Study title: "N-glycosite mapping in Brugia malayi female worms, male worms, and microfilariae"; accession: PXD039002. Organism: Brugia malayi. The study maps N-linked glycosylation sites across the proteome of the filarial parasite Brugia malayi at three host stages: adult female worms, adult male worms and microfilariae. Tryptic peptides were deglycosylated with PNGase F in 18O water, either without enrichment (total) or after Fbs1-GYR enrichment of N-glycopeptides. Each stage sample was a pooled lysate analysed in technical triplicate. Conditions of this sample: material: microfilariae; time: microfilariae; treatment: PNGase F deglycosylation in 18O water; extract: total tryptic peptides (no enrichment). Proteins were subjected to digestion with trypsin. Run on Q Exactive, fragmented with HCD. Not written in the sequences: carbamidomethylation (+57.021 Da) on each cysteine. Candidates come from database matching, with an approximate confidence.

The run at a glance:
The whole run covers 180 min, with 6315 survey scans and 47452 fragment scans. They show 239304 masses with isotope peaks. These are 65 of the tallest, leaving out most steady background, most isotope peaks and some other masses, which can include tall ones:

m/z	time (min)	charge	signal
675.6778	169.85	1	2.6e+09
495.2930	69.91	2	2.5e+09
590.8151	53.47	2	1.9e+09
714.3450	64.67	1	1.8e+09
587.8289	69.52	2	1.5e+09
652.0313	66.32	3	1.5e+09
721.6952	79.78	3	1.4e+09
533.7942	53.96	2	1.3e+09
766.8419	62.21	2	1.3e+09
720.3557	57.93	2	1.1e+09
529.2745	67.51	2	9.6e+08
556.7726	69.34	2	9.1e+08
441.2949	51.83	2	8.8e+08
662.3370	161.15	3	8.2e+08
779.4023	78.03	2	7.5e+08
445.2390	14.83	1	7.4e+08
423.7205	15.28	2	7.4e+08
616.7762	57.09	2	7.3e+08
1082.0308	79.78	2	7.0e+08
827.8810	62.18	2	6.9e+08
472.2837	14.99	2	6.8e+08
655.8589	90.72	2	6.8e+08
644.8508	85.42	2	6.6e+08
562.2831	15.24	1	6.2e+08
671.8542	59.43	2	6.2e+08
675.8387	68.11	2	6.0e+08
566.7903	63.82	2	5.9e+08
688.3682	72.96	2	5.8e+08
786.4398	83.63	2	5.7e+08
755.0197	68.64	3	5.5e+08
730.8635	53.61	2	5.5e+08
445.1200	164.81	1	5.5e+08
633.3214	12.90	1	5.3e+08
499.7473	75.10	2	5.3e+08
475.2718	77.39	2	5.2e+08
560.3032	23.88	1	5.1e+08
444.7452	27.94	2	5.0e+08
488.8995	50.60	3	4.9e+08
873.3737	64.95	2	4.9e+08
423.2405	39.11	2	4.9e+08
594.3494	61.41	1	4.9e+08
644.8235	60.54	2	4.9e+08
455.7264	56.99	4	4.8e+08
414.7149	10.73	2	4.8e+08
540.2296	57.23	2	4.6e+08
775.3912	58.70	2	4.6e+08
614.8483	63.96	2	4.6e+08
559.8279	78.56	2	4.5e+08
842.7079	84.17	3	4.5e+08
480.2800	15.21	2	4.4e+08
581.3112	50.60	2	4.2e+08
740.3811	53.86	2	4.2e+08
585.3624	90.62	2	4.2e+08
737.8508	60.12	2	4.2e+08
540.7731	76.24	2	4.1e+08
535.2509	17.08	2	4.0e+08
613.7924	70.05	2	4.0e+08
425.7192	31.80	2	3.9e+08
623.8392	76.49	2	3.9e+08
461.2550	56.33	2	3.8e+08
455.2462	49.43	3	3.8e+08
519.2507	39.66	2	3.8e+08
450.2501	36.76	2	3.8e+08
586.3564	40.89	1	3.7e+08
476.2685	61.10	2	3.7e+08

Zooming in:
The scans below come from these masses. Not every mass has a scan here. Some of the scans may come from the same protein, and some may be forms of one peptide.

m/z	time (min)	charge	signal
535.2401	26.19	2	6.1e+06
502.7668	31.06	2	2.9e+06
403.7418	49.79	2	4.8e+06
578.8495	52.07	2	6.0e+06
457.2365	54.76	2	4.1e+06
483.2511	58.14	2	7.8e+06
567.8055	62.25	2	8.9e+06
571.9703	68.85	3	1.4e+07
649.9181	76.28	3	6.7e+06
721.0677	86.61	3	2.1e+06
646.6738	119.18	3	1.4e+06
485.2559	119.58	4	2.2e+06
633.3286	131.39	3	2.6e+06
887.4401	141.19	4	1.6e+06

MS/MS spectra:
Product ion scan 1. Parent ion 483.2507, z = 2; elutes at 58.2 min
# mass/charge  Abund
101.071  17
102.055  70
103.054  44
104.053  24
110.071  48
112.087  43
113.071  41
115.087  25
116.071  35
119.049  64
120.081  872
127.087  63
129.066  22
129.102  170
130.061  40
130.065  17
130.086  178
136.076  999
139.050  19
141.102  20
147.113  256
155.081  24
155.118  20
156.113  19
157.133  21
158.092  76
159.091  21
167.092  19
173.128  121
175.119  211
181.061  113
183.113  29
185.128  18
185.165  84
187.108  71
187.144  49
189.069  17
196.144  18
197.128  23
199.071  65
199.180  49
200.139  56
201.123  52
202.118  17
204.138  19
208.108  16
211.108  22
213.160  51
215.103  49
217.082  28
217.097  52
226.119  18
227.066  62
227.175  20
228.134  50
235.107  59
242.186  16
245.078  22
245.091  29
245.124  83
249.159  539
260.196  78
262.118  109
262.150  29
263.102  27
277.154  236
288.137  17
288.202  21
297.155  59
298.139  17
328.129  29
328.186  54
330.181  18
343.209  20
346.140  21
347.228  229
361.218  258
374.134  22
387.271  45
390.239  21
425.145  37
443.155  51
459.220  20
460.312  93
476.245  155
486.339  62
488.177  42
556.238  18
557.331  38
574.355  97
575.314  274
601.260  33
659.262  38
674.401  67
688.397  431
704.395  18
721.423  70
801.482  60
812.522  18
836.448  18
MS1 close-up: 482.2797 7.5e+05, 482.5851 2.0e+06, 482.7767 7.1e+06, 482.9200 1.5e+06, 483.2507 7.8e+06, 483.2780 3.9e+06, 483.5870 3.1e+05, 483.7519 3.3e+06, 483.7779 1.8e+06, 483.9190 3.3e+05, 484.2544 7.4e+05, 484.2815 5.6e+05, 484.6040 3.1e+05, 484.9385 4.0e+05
Best candidate: EDFNISIK
Estimated probability: 0.99
Protein: Probable ATP-dependent RNA helicase DDX23 (Bma-ddx-23, A0A0J9Y3N8)
Identified fragments: 147.113 is y1, 260.196 is y2, 347.228 is y3, 460.312 is y4, 574.355 is y5, 721.423 is y6, 361.218 is y6^2, 836.448 is y7, 245.078 is b2, 129.102 is y1-H2O, 130.086 is y1-NH3, 242.186 is y2-H2O, 557.331 is y5-NH3, 704.395 is y6-NH3, 227.066 is b2-H2O, 374.134 is b3-H2O, 488.177 is b4-H2O, 601.260 is b5-H2O, 102.055 is a1, 217.082 is a2, 120.081 is imm F
Probable second peptide in the scan: YLIVDVSR (2+), giving 175.119 is y1, 262.150 is y2, 277.154 is b2, 390.239 is b3, 476.245 is y4, 575.314 is y5, 688.397 is y6, 801.482 is y7

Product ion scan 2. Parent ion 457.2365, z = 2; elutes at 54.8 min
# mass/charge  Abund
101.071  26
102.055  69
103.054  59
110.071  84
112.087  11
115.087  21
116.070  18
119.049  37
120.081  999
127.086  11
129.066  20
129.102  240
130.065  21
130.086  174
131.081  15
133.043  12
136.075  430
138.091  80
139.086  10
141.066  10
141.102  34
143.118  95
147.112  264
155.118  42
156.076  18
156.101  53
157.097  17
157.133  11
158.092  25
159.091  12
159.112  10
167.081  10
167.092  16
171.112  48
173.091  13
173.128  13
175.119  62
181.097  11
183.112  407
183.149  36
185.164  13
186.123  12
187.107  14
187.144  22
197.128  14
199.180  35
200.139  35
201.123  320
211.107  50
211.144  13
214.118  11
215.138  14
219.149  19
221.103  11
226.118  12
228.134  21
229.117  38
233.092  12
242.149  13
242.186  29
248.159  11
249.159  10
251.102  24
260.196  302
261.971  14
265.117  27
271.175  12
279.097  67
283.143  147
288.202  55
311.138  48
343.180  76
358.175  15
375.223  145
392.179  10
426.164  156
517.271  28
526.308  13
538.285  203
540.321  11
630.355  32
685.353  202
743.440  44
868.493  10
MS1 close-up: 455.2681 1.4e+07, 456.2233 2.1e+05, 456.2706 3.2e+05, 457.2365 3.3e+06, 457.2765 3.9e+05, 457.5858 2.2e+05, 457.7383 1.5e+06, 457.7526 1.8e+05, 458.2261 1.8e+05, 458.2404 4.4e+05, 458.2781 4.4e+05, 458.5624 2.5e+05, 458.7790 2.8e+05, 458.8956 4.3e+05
Best candidate: EVFYDLK
Estimated probability: 0.85
Close rivals: other (confidence 0.15)
Protein: Probable ATP-dependent RNA helicase DDX23 (Bma-ddx-23, A0A0J9Y3N8)
Identified fragments: 147.112 is y1, 260.196 is y2, 375.223 is y3, 538.285 is y4, 685.353 is y5, 343.180 is y5^2, 229.117 is b2, 129.102 is y1-H2O, 130.086 is y1-NH3, 242.186 is y2-H2O, 211.107 is b2-H2O, 358.175 is b3-H2O, 102.055 is a1, 201.123 is a2, 251.102 is internal YD-CO, 279.097 is internal YD, 283.143 is internal FY-CO, 311.138 is internal FY, 392.179 is internal YDL, 426.164 is internal FYD, 120.081 is imm F, 136.075 is imm Y

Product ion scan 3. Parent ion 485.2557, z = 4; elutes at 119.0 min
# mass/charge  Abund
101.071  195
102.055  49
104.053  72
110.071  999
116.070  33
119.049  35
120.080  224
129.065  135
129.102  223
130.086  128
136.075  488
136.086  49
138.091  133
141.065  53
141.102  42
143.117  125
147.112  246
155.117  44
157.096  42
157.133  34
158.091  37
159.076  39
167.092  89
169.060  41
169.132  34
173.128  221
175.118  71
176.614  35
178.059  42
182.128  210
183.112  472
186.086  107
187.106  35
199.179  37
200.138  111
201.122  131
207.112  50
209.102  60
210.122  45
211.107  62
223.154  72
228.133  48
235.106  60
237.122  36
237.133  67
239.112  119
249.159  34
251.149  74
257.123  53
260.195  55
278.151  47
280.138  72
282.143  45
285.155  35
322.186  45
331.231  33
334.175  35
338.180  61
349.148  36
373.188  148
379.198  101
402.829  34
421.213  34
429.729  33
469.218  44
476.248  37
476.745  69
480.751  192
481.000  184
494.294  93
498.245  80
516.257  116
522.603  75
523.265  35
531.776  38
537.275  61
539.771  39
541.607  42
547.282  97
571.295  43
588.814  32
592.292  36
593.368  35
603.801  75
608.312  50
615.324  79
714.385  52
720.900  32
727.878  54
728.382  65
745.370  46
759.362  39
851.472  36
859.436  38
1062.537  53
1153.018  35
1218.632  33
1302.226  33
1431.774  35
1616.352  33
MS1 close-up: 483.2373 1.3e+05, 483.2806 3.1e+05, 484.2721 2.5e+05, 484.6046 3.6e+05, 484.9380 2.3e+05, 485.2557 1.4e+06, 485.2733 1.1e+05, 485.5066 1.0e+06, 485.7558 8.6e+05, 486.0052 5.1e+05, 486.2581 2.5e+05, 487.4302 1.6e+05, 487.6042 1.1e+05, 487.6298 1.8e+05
Best candidate: QVAGQAAHLYGQVVHTMK
Estimated probability: 0.99
Protein: Bm8718 (Bm8718, A0A0J9XMP1)
Identified fragments: 147.112 is y1, 278.151 is y2, 379.198 is y3, 516.257 is y4, 615.324 is y5, 714.385 is y6, 1062.537 is y9, 727.878 is y13^2, 547.282 is y15^3, 228.133 is b2, 129.102 is y1-H2O, 130.086 is y1-NH3, 498.245 is y4-H2O, 210.122 is b2-H2O, 211.107 is b2-NH3, 282.143 is b3-NH3, 338.180 is b4-H2O, 537.275 is b6-H2O, 608.312 is b7-H2O, 745.370 is b8-H2O, 373.188 is b8-H2O^2, 859.436 is b9-NH3, 429.729 is b9-H2O^2, 539.771 is b11-H2O^2, 603.801 is b12-H2O^2, 101.071 is a1, 200.138 is a2, 480.751 is precursor-H2O^4, 481.000 is precursor-NH3^4, 129.065 is internal AG, 158.091 is internal GQ-CO, 186.086 is internal GQ, 209.102 is internal AH, 223.154 is internal HL-CO, 237.133 is internal VH, 239.112 is internal HT, 251.149 is internal HL, 257.123 is internal AGQ, 280.138 is internal AAH, 285.155 is internal GQV, 322.186 is internal AHL, 334.175 is internal LYG, 349.148 is internal YGQ, 469.218 is internal VHTM, 104.053 is imm M, 110.071 is imm H, 136.075 is imm Y, 728.382 is y13^2+i

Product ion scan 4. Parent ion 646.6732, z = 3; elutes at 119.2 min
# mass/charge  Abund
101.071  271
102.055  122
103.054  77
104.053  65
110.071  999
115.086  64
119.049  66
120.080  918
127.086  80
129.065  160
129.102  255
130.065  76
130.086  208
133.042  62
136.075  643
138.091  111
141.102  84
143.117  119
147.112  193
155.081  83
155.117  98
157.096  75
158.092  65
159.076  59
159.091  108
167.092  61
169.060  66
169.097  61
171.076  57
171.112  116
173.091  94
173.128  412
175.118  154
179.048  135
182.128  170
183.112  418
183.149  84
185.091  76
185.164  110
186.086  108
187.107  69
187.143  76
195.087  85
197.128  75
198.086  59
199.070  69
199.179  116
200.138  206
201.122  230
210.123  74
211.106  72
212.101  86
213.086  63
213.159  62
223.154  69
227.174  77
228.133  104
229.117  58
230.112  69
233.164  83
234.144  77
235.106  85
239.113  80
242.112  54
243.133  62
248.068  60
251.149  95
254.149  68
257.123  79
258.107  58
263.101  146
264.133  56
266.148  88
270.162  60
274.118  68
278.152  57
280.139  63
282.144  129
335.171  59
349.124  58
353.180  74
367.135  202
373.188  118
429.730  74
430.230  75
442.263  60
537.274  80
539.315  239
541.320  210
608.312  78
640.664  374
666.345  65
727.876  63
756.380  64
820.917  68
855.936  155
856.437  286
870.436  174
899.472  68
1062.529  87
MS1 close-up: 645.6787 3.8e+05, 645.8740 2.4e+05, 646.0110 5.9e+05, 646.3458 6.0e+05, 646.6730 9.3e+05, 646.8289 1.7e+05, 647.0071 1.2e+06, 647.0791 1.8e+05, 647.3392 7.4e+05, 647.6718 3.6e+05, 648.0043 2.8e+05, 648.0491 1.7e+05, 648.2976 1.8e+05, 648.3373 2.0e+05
The same neutral mass as scan 3, at another charge and at about the same time. Recurring here: scan 3's b2, y1, y2, y9 and y13^2.
Best candidate: QVAGQAAHLYGQVVHTMK
Estimated probability: 0.90
Protein: Bm8718 (Bm8718, A0A0J9XMP1)
Identified fragments: 147.112 is y1, 278.152 is y2, 899.472 is y8, 1062.529 is y9, 727.876 is y13^2, 855.936 is y16^2, 228.133 is b2, 129.102 is y1-H2O, 130.086 is y1-NH3, 210.123 is b2-H2O, 211.106 is b2-NH3, 282.144 is b3-NH3, 537.274 is b6-H2O, 608.312 is b7-H2O, 373.188 is b8-H2O^2, 429.730 is b9-H2O^2, 101.071 is a1, 200.138 is a2, 640.664 is precursor-H2O^3, 257.123 is internal AGQ, 280.139 is internal AAH, 104.053 is imm M, 110.071 is imm H, 136.075 is imm Y, 430.230 is b9-H2O^2+i, 856.437 is y16^2+i

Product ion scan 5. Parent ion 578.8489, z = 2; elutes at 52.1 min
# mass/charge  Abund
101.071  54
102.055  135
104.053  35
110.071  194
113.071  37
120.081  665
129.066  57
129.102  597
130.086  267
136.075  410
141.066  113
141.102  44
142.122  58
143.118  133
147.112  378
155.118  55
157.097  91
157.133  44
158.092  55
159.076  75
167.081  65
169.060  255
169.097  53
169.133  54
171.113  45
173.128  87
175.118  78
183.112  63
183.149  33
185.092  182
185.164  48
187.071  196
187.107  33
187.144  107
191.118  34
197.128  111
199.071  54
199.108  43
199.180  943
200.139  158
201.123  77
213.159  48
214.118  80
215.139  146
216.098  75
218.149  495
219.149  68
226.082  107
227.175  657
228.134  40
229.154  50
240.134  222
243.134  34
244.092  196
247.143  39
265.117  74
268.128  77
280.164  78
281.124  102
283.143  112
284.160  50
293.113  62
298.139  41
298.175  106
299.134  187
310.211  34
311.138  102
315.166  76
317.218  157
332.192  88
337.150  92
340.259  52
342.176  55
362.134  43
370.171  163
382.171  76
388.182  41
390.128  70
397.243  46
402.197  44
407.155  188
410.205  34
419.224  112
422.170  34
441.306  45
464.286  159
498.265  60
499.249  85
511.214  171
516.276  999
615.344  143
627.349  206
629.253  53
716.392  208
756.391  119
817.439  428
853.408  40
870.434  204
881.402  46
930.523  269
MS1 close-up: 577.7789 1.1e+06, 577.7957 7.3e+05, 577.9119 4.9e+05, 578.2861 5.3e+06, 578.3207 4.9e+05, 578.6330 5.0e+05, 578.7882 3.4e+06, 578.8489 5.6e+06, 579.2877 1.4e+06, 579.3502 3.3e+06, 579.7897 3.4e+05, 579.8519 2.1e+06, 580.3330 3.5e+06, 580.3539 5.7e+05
Best candidate: LLITTVPSNAK
Estimated probability: 0.99
Protein: Bm16928 (Bm16928, A0A0K0J2L4)
Identified fragments: 147.112 is y1, 218.149 is y2, 332.192 is y3, 419.224 is y4, 516.276 is y5, 615.344 is y6, 716.392 is y7, 817.439 is y8, 930.523 is y9, 227.175 is b2, 340.259 is b3, 441.306 is b4, 129.102 is y1-H2O, 130.086 is y1-NH3, 200.139 is y2-H2O, 201.123 is y2-NH3, 315.166 is y3-NH3, 402.197 is y4-NH3, 498.265 is y5-H2O, 499.249 is y5-NH3, 199.180 is a2, 280.164 is internal TVP-H2O, 281.124 is internal PSN-H2O, 284.160 is internal VPS, 298.175 is internal TVP, 299.134 is internal PSN, 370.171 is internal PSNA

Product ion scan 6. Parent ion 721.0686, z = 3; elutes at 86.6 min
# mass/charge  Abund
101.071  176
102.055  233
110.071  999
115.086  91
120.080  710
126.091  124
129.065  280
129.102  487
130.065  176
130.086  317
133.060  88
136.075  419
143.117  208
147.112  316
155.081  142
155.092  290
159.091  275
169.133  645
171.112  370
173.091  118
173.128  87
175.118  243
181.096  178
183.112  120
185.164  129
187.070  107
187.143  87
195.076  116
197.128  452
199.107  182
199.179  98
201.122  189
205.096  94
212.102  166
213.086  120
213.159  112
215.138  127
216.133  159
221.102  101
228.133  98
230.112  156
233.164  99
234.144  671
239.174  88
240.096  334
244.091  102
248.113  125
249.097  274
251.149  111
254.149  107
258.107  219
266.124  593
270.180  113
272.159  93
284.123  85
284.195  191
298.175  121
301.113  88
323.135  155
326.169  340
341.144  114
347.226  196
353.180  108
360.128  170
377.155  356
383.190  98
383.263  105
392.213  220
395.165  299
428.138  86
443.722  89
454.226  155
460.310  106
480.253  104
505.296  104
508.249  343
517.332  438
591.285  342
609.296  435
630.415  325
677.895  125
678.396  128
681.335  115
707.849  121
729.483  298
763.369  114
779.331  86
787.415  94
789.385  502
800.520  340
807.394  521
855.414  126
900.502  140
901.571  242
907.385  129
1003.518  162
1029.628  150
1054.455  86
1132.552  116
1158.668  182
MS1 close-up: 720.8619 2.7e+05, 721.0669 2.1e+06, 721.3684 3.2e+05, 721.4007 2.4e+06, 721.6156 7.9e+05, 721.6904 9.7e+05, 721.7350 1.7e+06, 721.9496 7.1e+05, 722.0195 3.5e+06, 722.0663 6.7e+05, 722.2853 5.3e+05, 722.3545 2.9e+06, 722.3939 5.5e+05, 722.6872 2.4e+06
Best candidate: HQEITPTPVEQTAVLGLISK
Estimated probability: 0.99
Protein: Bm16928 (Bm16928, A0A0K0J2L4)
Identified fragments: 147.112 is y1, 234.144 is y2, 347.226 is y3, 460.310 is y4, 517.332 is y5, 630.415 is y6, 729.483 is y7, 800.520 is y8, 901.571 is y9, 1029.628 is y10, 1158.668 is y11, 677.895 is y13^2, 266.124 is b2, 395.165 is b3, 508.249 is b4, 609.296 is b5, 807.394 is b7, 1003.518 is b9, 1132.552 is b10, 681.335 is b12^2, 129.102 is y1-H2O, 130.086 is y1-NH3, 216.133 is y2-H2O, 248.113 is b2-H2O, 249.097 is b2-NH3, 377.155 is b3-H2O, 591.285 is b5-H2O, 789.385 is b7-H2O, 443.722 is b8-H2O^2, 707.849 is b13-H2O^2, 480.253 is a4, 143.117 is internal AV-CO, 155.081 is internal TA-H2O, 169.133 is internal PV-CO, 171.112 is internal AV, 173.091 is internal TA, 173.128 is internal IS-CO, 181.096 is internal TP-H2O, 183.112 is internal IS-H2O, 185.164 is internal VL-CO, 187.143 is internal IT-CO, 197.128 is internal PV, 199.107 is internal TP, 201.122 is internal IS, 212.102 is internal QT-H2O, 213.159 is internal VL, 215.138 is internal IT, 230.112 is internal QT, 240.096 is internal QE-H2O, 254.149 is internal TAV-H2O, 258.107 is internal QE, 270.180 is internal VLG, 272.159 is internal TAV, 284.195 is internal AVL, 298.175 is internal TPV, 326.169 is internal PVE, 383.263 is internal VLGL, 454.226 is internal PVEQ, 101.071 is imm Q, 102.055 is imm E, 110.071 is imm H, 678.396 is y13^2+i

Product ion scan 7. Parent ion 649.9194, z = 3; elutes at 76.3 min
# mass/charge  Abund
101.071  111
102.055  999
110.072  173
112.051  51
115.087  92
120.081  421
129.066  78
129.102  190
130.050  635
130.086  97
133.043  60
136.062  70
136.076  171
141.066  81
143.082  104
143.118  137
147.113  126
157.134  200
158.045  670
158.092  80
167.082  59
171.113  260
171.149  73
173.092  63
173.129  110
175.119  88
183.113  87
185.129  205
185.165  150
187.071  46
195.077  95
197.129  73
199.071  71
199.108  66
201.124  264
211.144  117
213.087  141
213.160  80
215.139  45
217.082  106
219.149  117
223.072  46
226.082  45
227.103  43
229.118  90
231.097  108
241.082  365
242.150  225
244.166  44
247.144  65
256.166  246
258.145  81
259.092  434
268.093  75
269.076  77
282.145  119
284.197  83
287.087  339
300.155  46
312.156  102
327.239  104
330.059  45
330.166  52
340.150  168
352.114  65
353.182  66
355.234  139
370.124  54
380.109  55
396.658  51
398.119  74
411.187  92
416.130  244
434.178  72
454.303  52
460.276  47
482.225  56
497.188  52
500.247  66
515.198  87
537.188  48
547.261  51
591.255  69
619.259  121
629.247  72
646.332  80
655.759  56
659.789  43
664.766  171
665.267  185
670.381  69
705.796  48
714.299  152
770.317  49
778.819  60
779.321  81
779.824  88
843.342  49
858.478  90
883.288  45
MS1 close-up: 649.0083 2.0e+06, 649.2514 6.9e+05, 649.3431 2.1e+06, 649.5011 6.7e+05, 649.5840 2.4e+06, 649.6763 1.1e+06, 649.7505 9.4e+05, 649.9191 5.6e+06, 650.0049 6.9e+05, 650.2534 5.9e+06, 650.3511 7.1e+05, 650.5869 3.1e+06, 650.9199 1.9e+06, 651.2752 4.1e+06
Best candidate: no reliable match

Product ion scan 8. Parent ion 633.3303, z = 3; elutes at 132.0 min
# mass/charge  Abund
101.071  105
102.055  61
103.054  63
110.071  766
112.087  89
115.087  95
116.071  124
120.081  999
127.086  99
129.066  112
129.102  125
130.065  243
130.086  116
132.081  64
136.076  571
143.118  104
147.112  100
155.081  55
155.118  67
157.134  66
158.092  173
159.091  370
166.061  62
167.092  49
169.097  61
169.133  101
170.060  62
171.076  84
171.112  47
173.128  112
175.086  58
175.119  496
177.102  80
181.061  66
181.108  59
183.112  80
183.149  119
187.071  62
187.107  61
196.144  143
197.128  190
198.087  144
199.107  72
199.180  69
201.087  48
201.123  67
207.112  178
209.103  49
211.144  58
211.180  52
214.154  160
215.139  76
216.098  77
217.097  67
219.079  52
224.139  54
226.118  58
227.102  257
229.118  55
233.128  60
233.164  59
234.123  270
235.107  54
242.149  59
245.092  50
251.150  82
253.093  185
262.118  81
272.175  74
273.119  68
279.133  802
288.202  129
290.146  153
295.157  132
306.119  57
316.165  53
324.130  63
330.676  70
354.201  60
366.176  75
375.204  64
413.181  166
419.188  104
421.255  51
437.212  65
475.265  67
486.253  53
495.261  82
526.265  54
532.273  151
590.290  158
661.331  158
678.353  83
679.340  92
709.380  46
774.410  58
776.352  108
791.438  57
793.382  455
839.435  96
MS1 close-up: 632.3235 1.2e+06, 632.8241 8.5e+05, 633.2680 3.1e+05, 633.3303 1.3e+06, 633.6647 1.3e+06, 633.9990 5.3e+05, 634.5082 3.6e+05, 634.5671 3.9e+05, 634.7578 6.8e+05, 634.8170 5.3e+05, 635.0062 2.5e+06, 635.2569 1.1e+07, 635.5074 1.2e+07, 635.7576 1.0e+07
Best candidate: QIIHDAINTVNFLEDR
Estimated probability: 0.99
Protein: BMA-MTX-1 (bma-mtx-1, A0A0H5S2R1)
Identified fragments: 175.119 is y1, 290.146 is y2, 419.188 is y3, 532.273 is y4, 679.340 is y5, 793.382 is y6, 242.149 is b2, 678.353 is b6, 791.438 is b7, 158.092 is y1-NH3, 273.119 is y2-NH3, 776.352 is y6-NH3, 224.139 is b2-H2O, 475.265 is b4-NH3, 590.290 is b5-NH3, 295.157 is b5-H2O^2, 661.331 is b6-NH3, 330.676 is b6-H2O^2, 774.410 is b7-NH3, 101.071 is a1, 214.154 is a2, 324.130 is internal HDA, 366.176 is internal IHD, 375.204 is internal NFL, 437.212 is internal IHDA, 102.055 is imm E, 110.071 is imm H, 112.087 is imm R-NH3, 120.081 is imm F

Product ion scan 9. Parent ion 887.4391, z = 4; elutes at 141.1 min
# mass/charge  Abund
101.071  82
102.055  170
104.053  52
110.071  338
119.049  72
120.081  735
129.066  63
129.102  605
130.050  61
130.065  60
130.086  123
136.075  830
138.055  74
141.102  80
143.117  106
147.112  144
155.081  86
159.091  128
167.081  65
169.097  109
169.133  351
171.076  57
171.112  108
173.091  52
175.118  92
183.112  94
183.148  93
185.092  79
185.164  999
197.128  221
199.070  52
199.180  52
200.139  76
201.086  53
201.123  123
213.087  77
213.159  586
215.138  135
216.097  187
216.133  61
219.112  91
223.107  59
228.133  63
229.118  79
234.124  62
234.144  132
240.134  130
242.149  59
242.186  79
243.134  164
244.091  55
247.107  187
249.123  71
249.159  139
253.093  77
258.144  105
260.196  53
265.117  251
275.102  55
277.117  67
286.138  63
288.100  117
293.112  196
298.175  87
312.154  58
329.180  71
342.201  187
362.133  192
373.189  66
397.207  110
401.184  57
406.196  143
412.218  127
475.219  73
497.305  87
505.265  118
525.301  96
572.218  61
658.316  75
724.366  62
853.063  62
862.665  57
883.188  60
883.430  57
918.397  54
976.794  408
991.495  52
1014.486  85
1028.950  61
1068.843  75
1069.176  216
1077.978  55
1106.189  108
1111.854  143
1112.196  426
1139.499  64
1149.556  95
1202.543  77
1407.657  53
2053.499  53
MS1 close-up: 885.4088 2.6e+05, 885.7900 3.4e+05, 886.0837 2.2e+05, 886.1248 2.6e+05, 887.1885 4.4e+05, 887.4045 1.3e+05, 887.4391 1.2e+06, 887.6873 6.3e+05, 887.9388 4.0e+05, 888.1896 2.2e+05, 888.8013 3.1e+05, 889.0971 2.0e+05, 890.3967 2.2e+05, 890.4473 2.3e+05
Best candidate: VLEYIPVTNLKPDTEEAEKEESIMENFYSK as its M+1 isotope
Estimated probability: 0.90
Protein: Probable ATP-dependent RNA helicase DDX23 (Bma-ddx-23, A0A0J9Y3N8)
Identified fragments: 147.112 is y1, 234.144 is y2, 397.207 is y3, 658.316 is y5, 918.397 is y7, 1202.543 is y20^2, 976.794 is y25^3, 1014.486 is y26^3, 1068.843 is y27^3, 1111.854 is y28^3, 1149.556 is y29^3, 213.159 is b2, 342.201 is b3, 505.265 is b4, 129.102 is y1-H2O, 130.086 is y1-NH3, 216.133 is y2-H2O, 1407.657 is y24-NH3^2, 185.164 is a2, 298.175 is internal PVT, 329.180 is internal TNL, 406.196 is internal LEY, 412.218 is internal PVTN, 525.301 is internal PVTNL, 572.218 is internal PDTEE, 102.055 is imm E, 104.053 is imm M, 120.081 is imm F, 136.075 is imm Y, 1069.176 is y27^3+i, 1112.196 is y28^3+i

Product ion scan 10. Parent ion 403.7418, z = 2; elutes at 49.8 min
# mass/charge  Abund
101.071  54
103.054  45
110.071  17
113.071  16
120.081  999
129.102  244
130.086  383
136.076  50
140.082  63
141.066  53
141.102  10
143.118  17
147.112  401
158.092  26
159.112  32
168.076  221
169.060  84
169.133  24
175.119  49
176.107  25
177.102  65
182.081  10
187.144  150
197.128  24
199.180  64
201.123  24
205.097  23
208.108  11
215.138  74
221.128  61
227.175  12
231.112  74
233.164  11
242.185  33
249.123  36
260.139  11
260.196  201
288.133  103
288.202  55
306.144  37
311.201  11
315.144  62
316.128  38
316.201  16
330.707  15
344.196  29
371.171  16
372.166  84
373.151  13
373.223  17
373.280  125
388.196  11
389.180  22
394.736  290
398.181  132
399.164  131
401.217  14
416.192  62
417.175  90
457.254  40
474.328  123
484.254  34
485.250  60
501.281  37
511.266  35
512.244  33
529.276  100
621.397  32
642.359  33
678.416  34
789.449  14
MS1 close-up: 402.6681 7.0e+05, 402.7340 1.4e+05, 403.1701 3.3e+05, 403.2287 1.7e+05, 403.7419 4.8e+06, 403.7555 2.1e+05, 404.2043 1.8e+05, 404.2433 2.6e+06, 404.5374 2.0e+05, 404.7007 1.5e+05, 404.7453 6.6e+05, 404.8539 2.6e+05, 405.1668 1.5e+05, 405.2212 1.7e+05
Best candidate: QGFTLIK
Estimated probability: 0.99
Protein: Bm8718 (Bm8718, A0A0J9XMP1)
Identified fragments: 147.112 is y1, 260.196 is y2, 373.280 is y3, 474.328 is y4, 621.397 is y5, 311.201 is y5^2, 678.416 is y6, 129.102 is y1-H2O, 130.086 is y1-NH3, 242.185 is y2-H2O, 330.707 is y6-H2O^2, 168.076 is b2-H2O, 169.060 is b2-NH3, 315.144 is b3-H2O, 316.128 is b3-NH3, 416.192 is b4-H2O, 417.175 is b4-NH3, 529.276 is b5-H2O, 642.359 is b6-H2O, 101.071 is a1, 158.092 is a2, 394.736 is precursor-H2O^2, 177.102 is internal GF-CO, 187.144 is internal TL-CO, 197.128 is internal TL-H2O, 199.180 is internal LI-CO, 205.097 is internal GF, 215.138 is internal TL, 221.128 is internal FT-CO, 227.175 is internal LI, 231.112 is internal FT-H2O, 249.123 is internal FT, 288.133 is internal GFT-H2O, 306.144 is internal GFT, 120.081 is imm F

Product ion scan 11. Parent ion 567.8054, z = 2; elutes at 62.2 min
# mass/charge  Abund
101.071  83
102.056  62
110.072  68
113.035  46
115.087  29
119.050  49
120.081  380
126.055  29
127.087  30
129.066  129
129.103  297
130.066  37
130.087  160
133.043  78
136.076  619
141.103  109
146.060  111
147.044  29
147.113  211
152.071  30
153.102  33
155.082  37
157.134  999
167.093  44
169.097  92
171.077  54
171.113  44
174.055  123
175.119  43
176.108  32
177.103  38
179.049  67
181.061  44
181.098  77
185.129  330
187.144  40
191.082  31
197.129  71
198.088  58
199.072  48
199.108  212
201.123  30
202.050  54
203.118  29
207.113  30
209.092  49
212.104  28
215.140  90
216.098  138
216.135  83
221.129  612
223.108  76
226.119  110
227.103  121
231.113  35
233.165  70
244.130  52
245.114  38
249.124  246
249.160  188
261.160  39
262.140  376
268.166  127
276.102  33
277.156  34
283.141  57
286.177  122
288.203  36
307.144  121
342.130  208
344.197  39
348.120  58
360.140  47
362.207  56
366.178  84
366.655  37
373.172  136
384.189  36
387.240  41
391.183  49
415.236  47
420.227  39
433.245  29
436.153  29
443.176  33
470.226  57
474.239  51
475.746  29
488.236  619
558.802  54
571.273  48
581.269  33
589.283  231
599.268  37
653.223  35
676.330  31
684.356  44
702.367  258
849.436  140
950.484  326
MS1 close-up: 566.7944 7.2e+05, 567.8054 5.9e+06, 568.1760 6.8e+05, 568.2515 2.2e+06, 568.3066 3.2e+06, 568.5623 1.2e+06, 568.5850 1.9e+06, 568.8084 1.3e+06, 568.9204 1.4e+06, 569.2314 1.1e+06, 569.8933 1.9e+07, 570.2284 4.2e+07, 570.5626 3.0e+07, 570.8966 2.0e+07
Best candidate: AITFLTPEDK
Estimated probability: 0.99
Protein: Probable ATP-dependent RNA helicase DDX23 (Bma-ddx-23, A0A0J9Y3N8)
Identified fragments: 147.113 is y1, 262.140 is y2, 391.183 is y3, 488.236 is y4, 589.283 is y5, 702.367 is y6, 849.436 is y7, 950.484 is y8, 475.746 is y8^2, 185.129 is b2, 286.177 is b3, 433.245 is b4, 129.103 is y1-H2O, 130.087 is y1-NH3, 244.130 is y2-H2O, 245.114 is y2-NH3, 373.172 is y3-H2O, 470.226 is y4-H2O, 571.273 is y5-H2O, 684.356 is y6-H2O, 268.166 is b3-H2O, 415.236 is b4-H2O, 157.134 is a2, 558.802 is precursor-H2O^2, 171.113 is internal TP-CO, 181.098 is internal TP-H2O, 187.144 is internal IT-CO, 197.129 is internal IT-H2O, 199.108 is internal TP, 209.092 is internal PE-H2O, 215.140 is internal IT, 221.129 is internal TF-CO, 227.103 is internal PE, 231.113 is internal TF-H2O, 233.165 is internal FL-CO, 249.124 is internal TF, 261.160 is internal FL, 342.130 is internal PED, 344.197 is internal ITF-H2O, 362.207 is internal ITF, 443.176 is internal TPED, 102.056 is imm E, 120.081 is imm F

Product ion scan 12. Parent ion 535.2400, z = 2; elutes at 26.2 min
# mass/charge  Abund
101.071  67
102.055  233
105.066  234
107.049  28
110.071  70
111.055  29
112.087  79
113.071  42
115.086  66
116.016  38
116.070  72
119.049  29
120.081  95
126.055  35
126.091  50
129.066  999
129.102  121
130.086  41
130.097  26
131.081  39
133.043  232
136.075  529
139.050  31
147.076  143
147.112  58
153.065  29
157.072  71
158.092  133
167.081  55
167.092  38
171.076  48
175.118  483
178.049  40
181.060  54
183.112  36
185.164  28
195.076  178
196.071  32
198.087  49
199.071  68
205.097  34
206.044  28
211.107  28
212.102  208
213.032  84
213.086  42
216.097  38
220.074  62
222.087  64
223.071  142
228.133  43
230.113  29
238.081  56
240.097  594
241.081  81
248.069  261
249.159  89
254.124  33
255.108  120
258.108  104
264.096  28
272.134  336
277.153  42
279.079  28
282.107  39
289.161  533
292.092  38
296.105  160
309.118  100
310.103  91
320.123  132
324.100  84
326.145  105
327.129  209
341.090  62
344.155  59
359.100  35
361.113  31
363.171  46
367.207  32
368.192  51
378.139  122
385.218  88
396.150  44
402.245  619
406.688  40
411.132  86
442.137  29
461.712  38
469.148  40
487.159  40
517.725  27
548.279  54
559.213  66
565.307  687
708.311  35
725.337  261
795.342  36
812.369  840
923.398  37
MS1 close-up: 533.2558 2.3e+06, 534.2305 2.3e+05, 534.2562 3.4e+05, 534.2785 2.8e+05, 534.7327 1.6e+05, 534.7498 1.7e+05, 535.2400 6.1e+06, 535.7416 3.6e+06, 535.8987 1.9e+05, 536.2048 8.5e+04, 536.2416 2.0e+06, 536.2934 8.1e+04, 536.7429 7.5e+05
Best candidate: EQSCYLNR
Estimated probability: 0.99
Protein: Bm8718 (Bm8718, A0A0J9XMP1)
Identified fragments: 175.118 is y1, 289.161 is y2, 402.245 is y3, 565.307 is y4, 725.337 is y5, 363.171 is y5^2, 812.369 is y6, 406.688 is y6^2, 258.108 is b2, 158.092 is y1-NH3, 272.134 is y2-NH3, 385.218 is y3-NH3, 548.279 is y4-NH3, 708.311 is y5-NH3, 795.342 is y6-NH3, 923.398 is y7-NH3, 461.712 is y7-H2O^2, 240.097 is b2-H2O, 241.081 is b2-NH3, 327.129 is b3-H2O, 487.159 is b4-H2O, 102.055 is a1, 230.113 is a2, 198.087 is internal QS-H2O, 216.097 is internal QS, 220.074 is internal SC-CO, 228.133 is internal LN, 248.069 is internal SC, 249.159 is internal YL-CO, 277.153 is internal YL, 296.105 is internal CY-CO, 324.100 is internal CY, 411.132 is internal SCY, 101.071 is imm Q, 112.087 is imm R-NH3, 133.043 is imm C(cam), 136.075 is imm Y

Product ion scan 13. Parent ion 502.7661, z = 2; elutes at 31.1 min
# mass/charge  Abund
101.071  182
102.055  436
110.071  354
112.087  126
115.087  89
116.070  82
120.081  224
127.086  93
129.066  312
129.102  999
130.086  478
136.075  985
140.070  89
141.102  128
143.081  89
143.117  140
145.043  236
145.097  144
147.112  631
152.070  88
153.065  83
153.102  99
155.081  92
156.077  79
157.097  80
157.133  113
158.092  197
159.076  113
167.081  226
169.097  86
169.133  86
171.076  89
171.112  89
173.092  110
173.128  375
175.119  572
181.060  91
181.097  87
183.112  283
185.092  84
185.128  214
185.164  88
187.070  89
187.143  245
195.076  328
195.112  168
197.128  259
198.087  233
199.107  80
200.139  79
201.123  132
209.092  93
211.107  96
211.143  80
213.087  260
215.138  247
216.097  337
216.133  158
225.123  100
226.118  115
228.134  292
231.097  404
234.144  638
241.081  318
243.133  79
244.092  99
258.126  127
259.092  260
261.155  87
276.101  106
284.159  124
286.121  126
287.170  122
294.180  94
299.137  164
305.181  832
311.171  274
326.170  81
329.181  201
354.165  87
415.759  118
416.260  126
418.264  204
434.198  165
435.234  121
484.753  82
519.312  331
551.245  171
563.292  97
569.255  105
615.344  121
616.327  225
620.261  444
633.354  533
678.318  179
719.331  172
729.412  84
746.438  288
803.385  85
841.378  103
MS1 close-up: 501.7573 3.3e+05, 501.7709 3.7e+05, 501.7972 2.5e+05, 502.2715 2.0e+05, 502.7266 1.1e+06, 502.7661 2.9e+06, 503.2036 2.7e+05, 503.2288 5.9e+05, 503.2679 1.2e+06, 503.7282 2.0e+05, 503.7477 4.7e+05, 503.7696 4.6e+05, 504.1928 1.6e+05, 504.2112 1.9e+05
Best candidate: no reliable match

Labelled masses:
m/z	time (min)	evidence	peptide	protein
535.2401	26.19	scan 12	EQSCYLNR	Bm8718 (A0A0J9XMP1)
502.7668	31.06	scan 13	unlabelled	-
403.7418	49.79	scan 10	QGFTLIK	Bm8718 (A0A0J9XMP1)
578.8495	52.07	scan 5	LLITTVPSNAK	Bm16928 (A0A0K0J2L4)
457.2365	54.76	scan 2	EVFYDLK	Bma-ddx-23
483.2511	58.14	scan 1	EDFNISIK	Bma-ddx-23
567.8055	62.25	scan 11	AITFLTPEDK	Bma-ddx-23
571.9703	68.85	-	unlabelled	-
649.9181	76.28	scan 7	unlabelled	-
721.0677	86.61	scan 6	HQEITPTPVEQTAVLGLISK	Bm16928 (A0A0K0J2L4)
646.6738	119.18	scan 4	QVAGQAAHLYGQVVHTMK	Bm8718 (A0A0J9XMP1)
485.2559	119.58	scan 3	QVAGQAAHLYGQVVHTMK	Bm8718 (A0A0J9XMP1)
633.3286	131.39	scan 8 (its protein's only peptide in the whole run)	QIIHDAINTVNFLEDR	bma-mtx-1 (rests on one peptide)
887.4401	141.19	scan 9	VLEYIPVTNLKPDTEEAEKEESIMENFYSK as its M+1 isotope	Bma-ddx-23

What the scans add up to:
- Scans 1, 2, 9 and 11: 4 peptides of Probable ATP-dependent RNA helicase DDX23 (Bma-ddx-23, A0A0J9Y3N8). These scans cover residues 305-312, 496-525 and 694-710 of its 751 residues.
- Scans 3, 4, 10 and 12: 3 peptides of Bm8718 (Bm8718, A0A0J9XMP1). These scans cover residues 31-55 and 75-82 of its 130 residues.
- Scans 5 and 6: 2 peptides of Bm16928 (Bm16928, A0A0K0J2L4). These scans cover residues 67-86 and 181-191 of its 395 residues.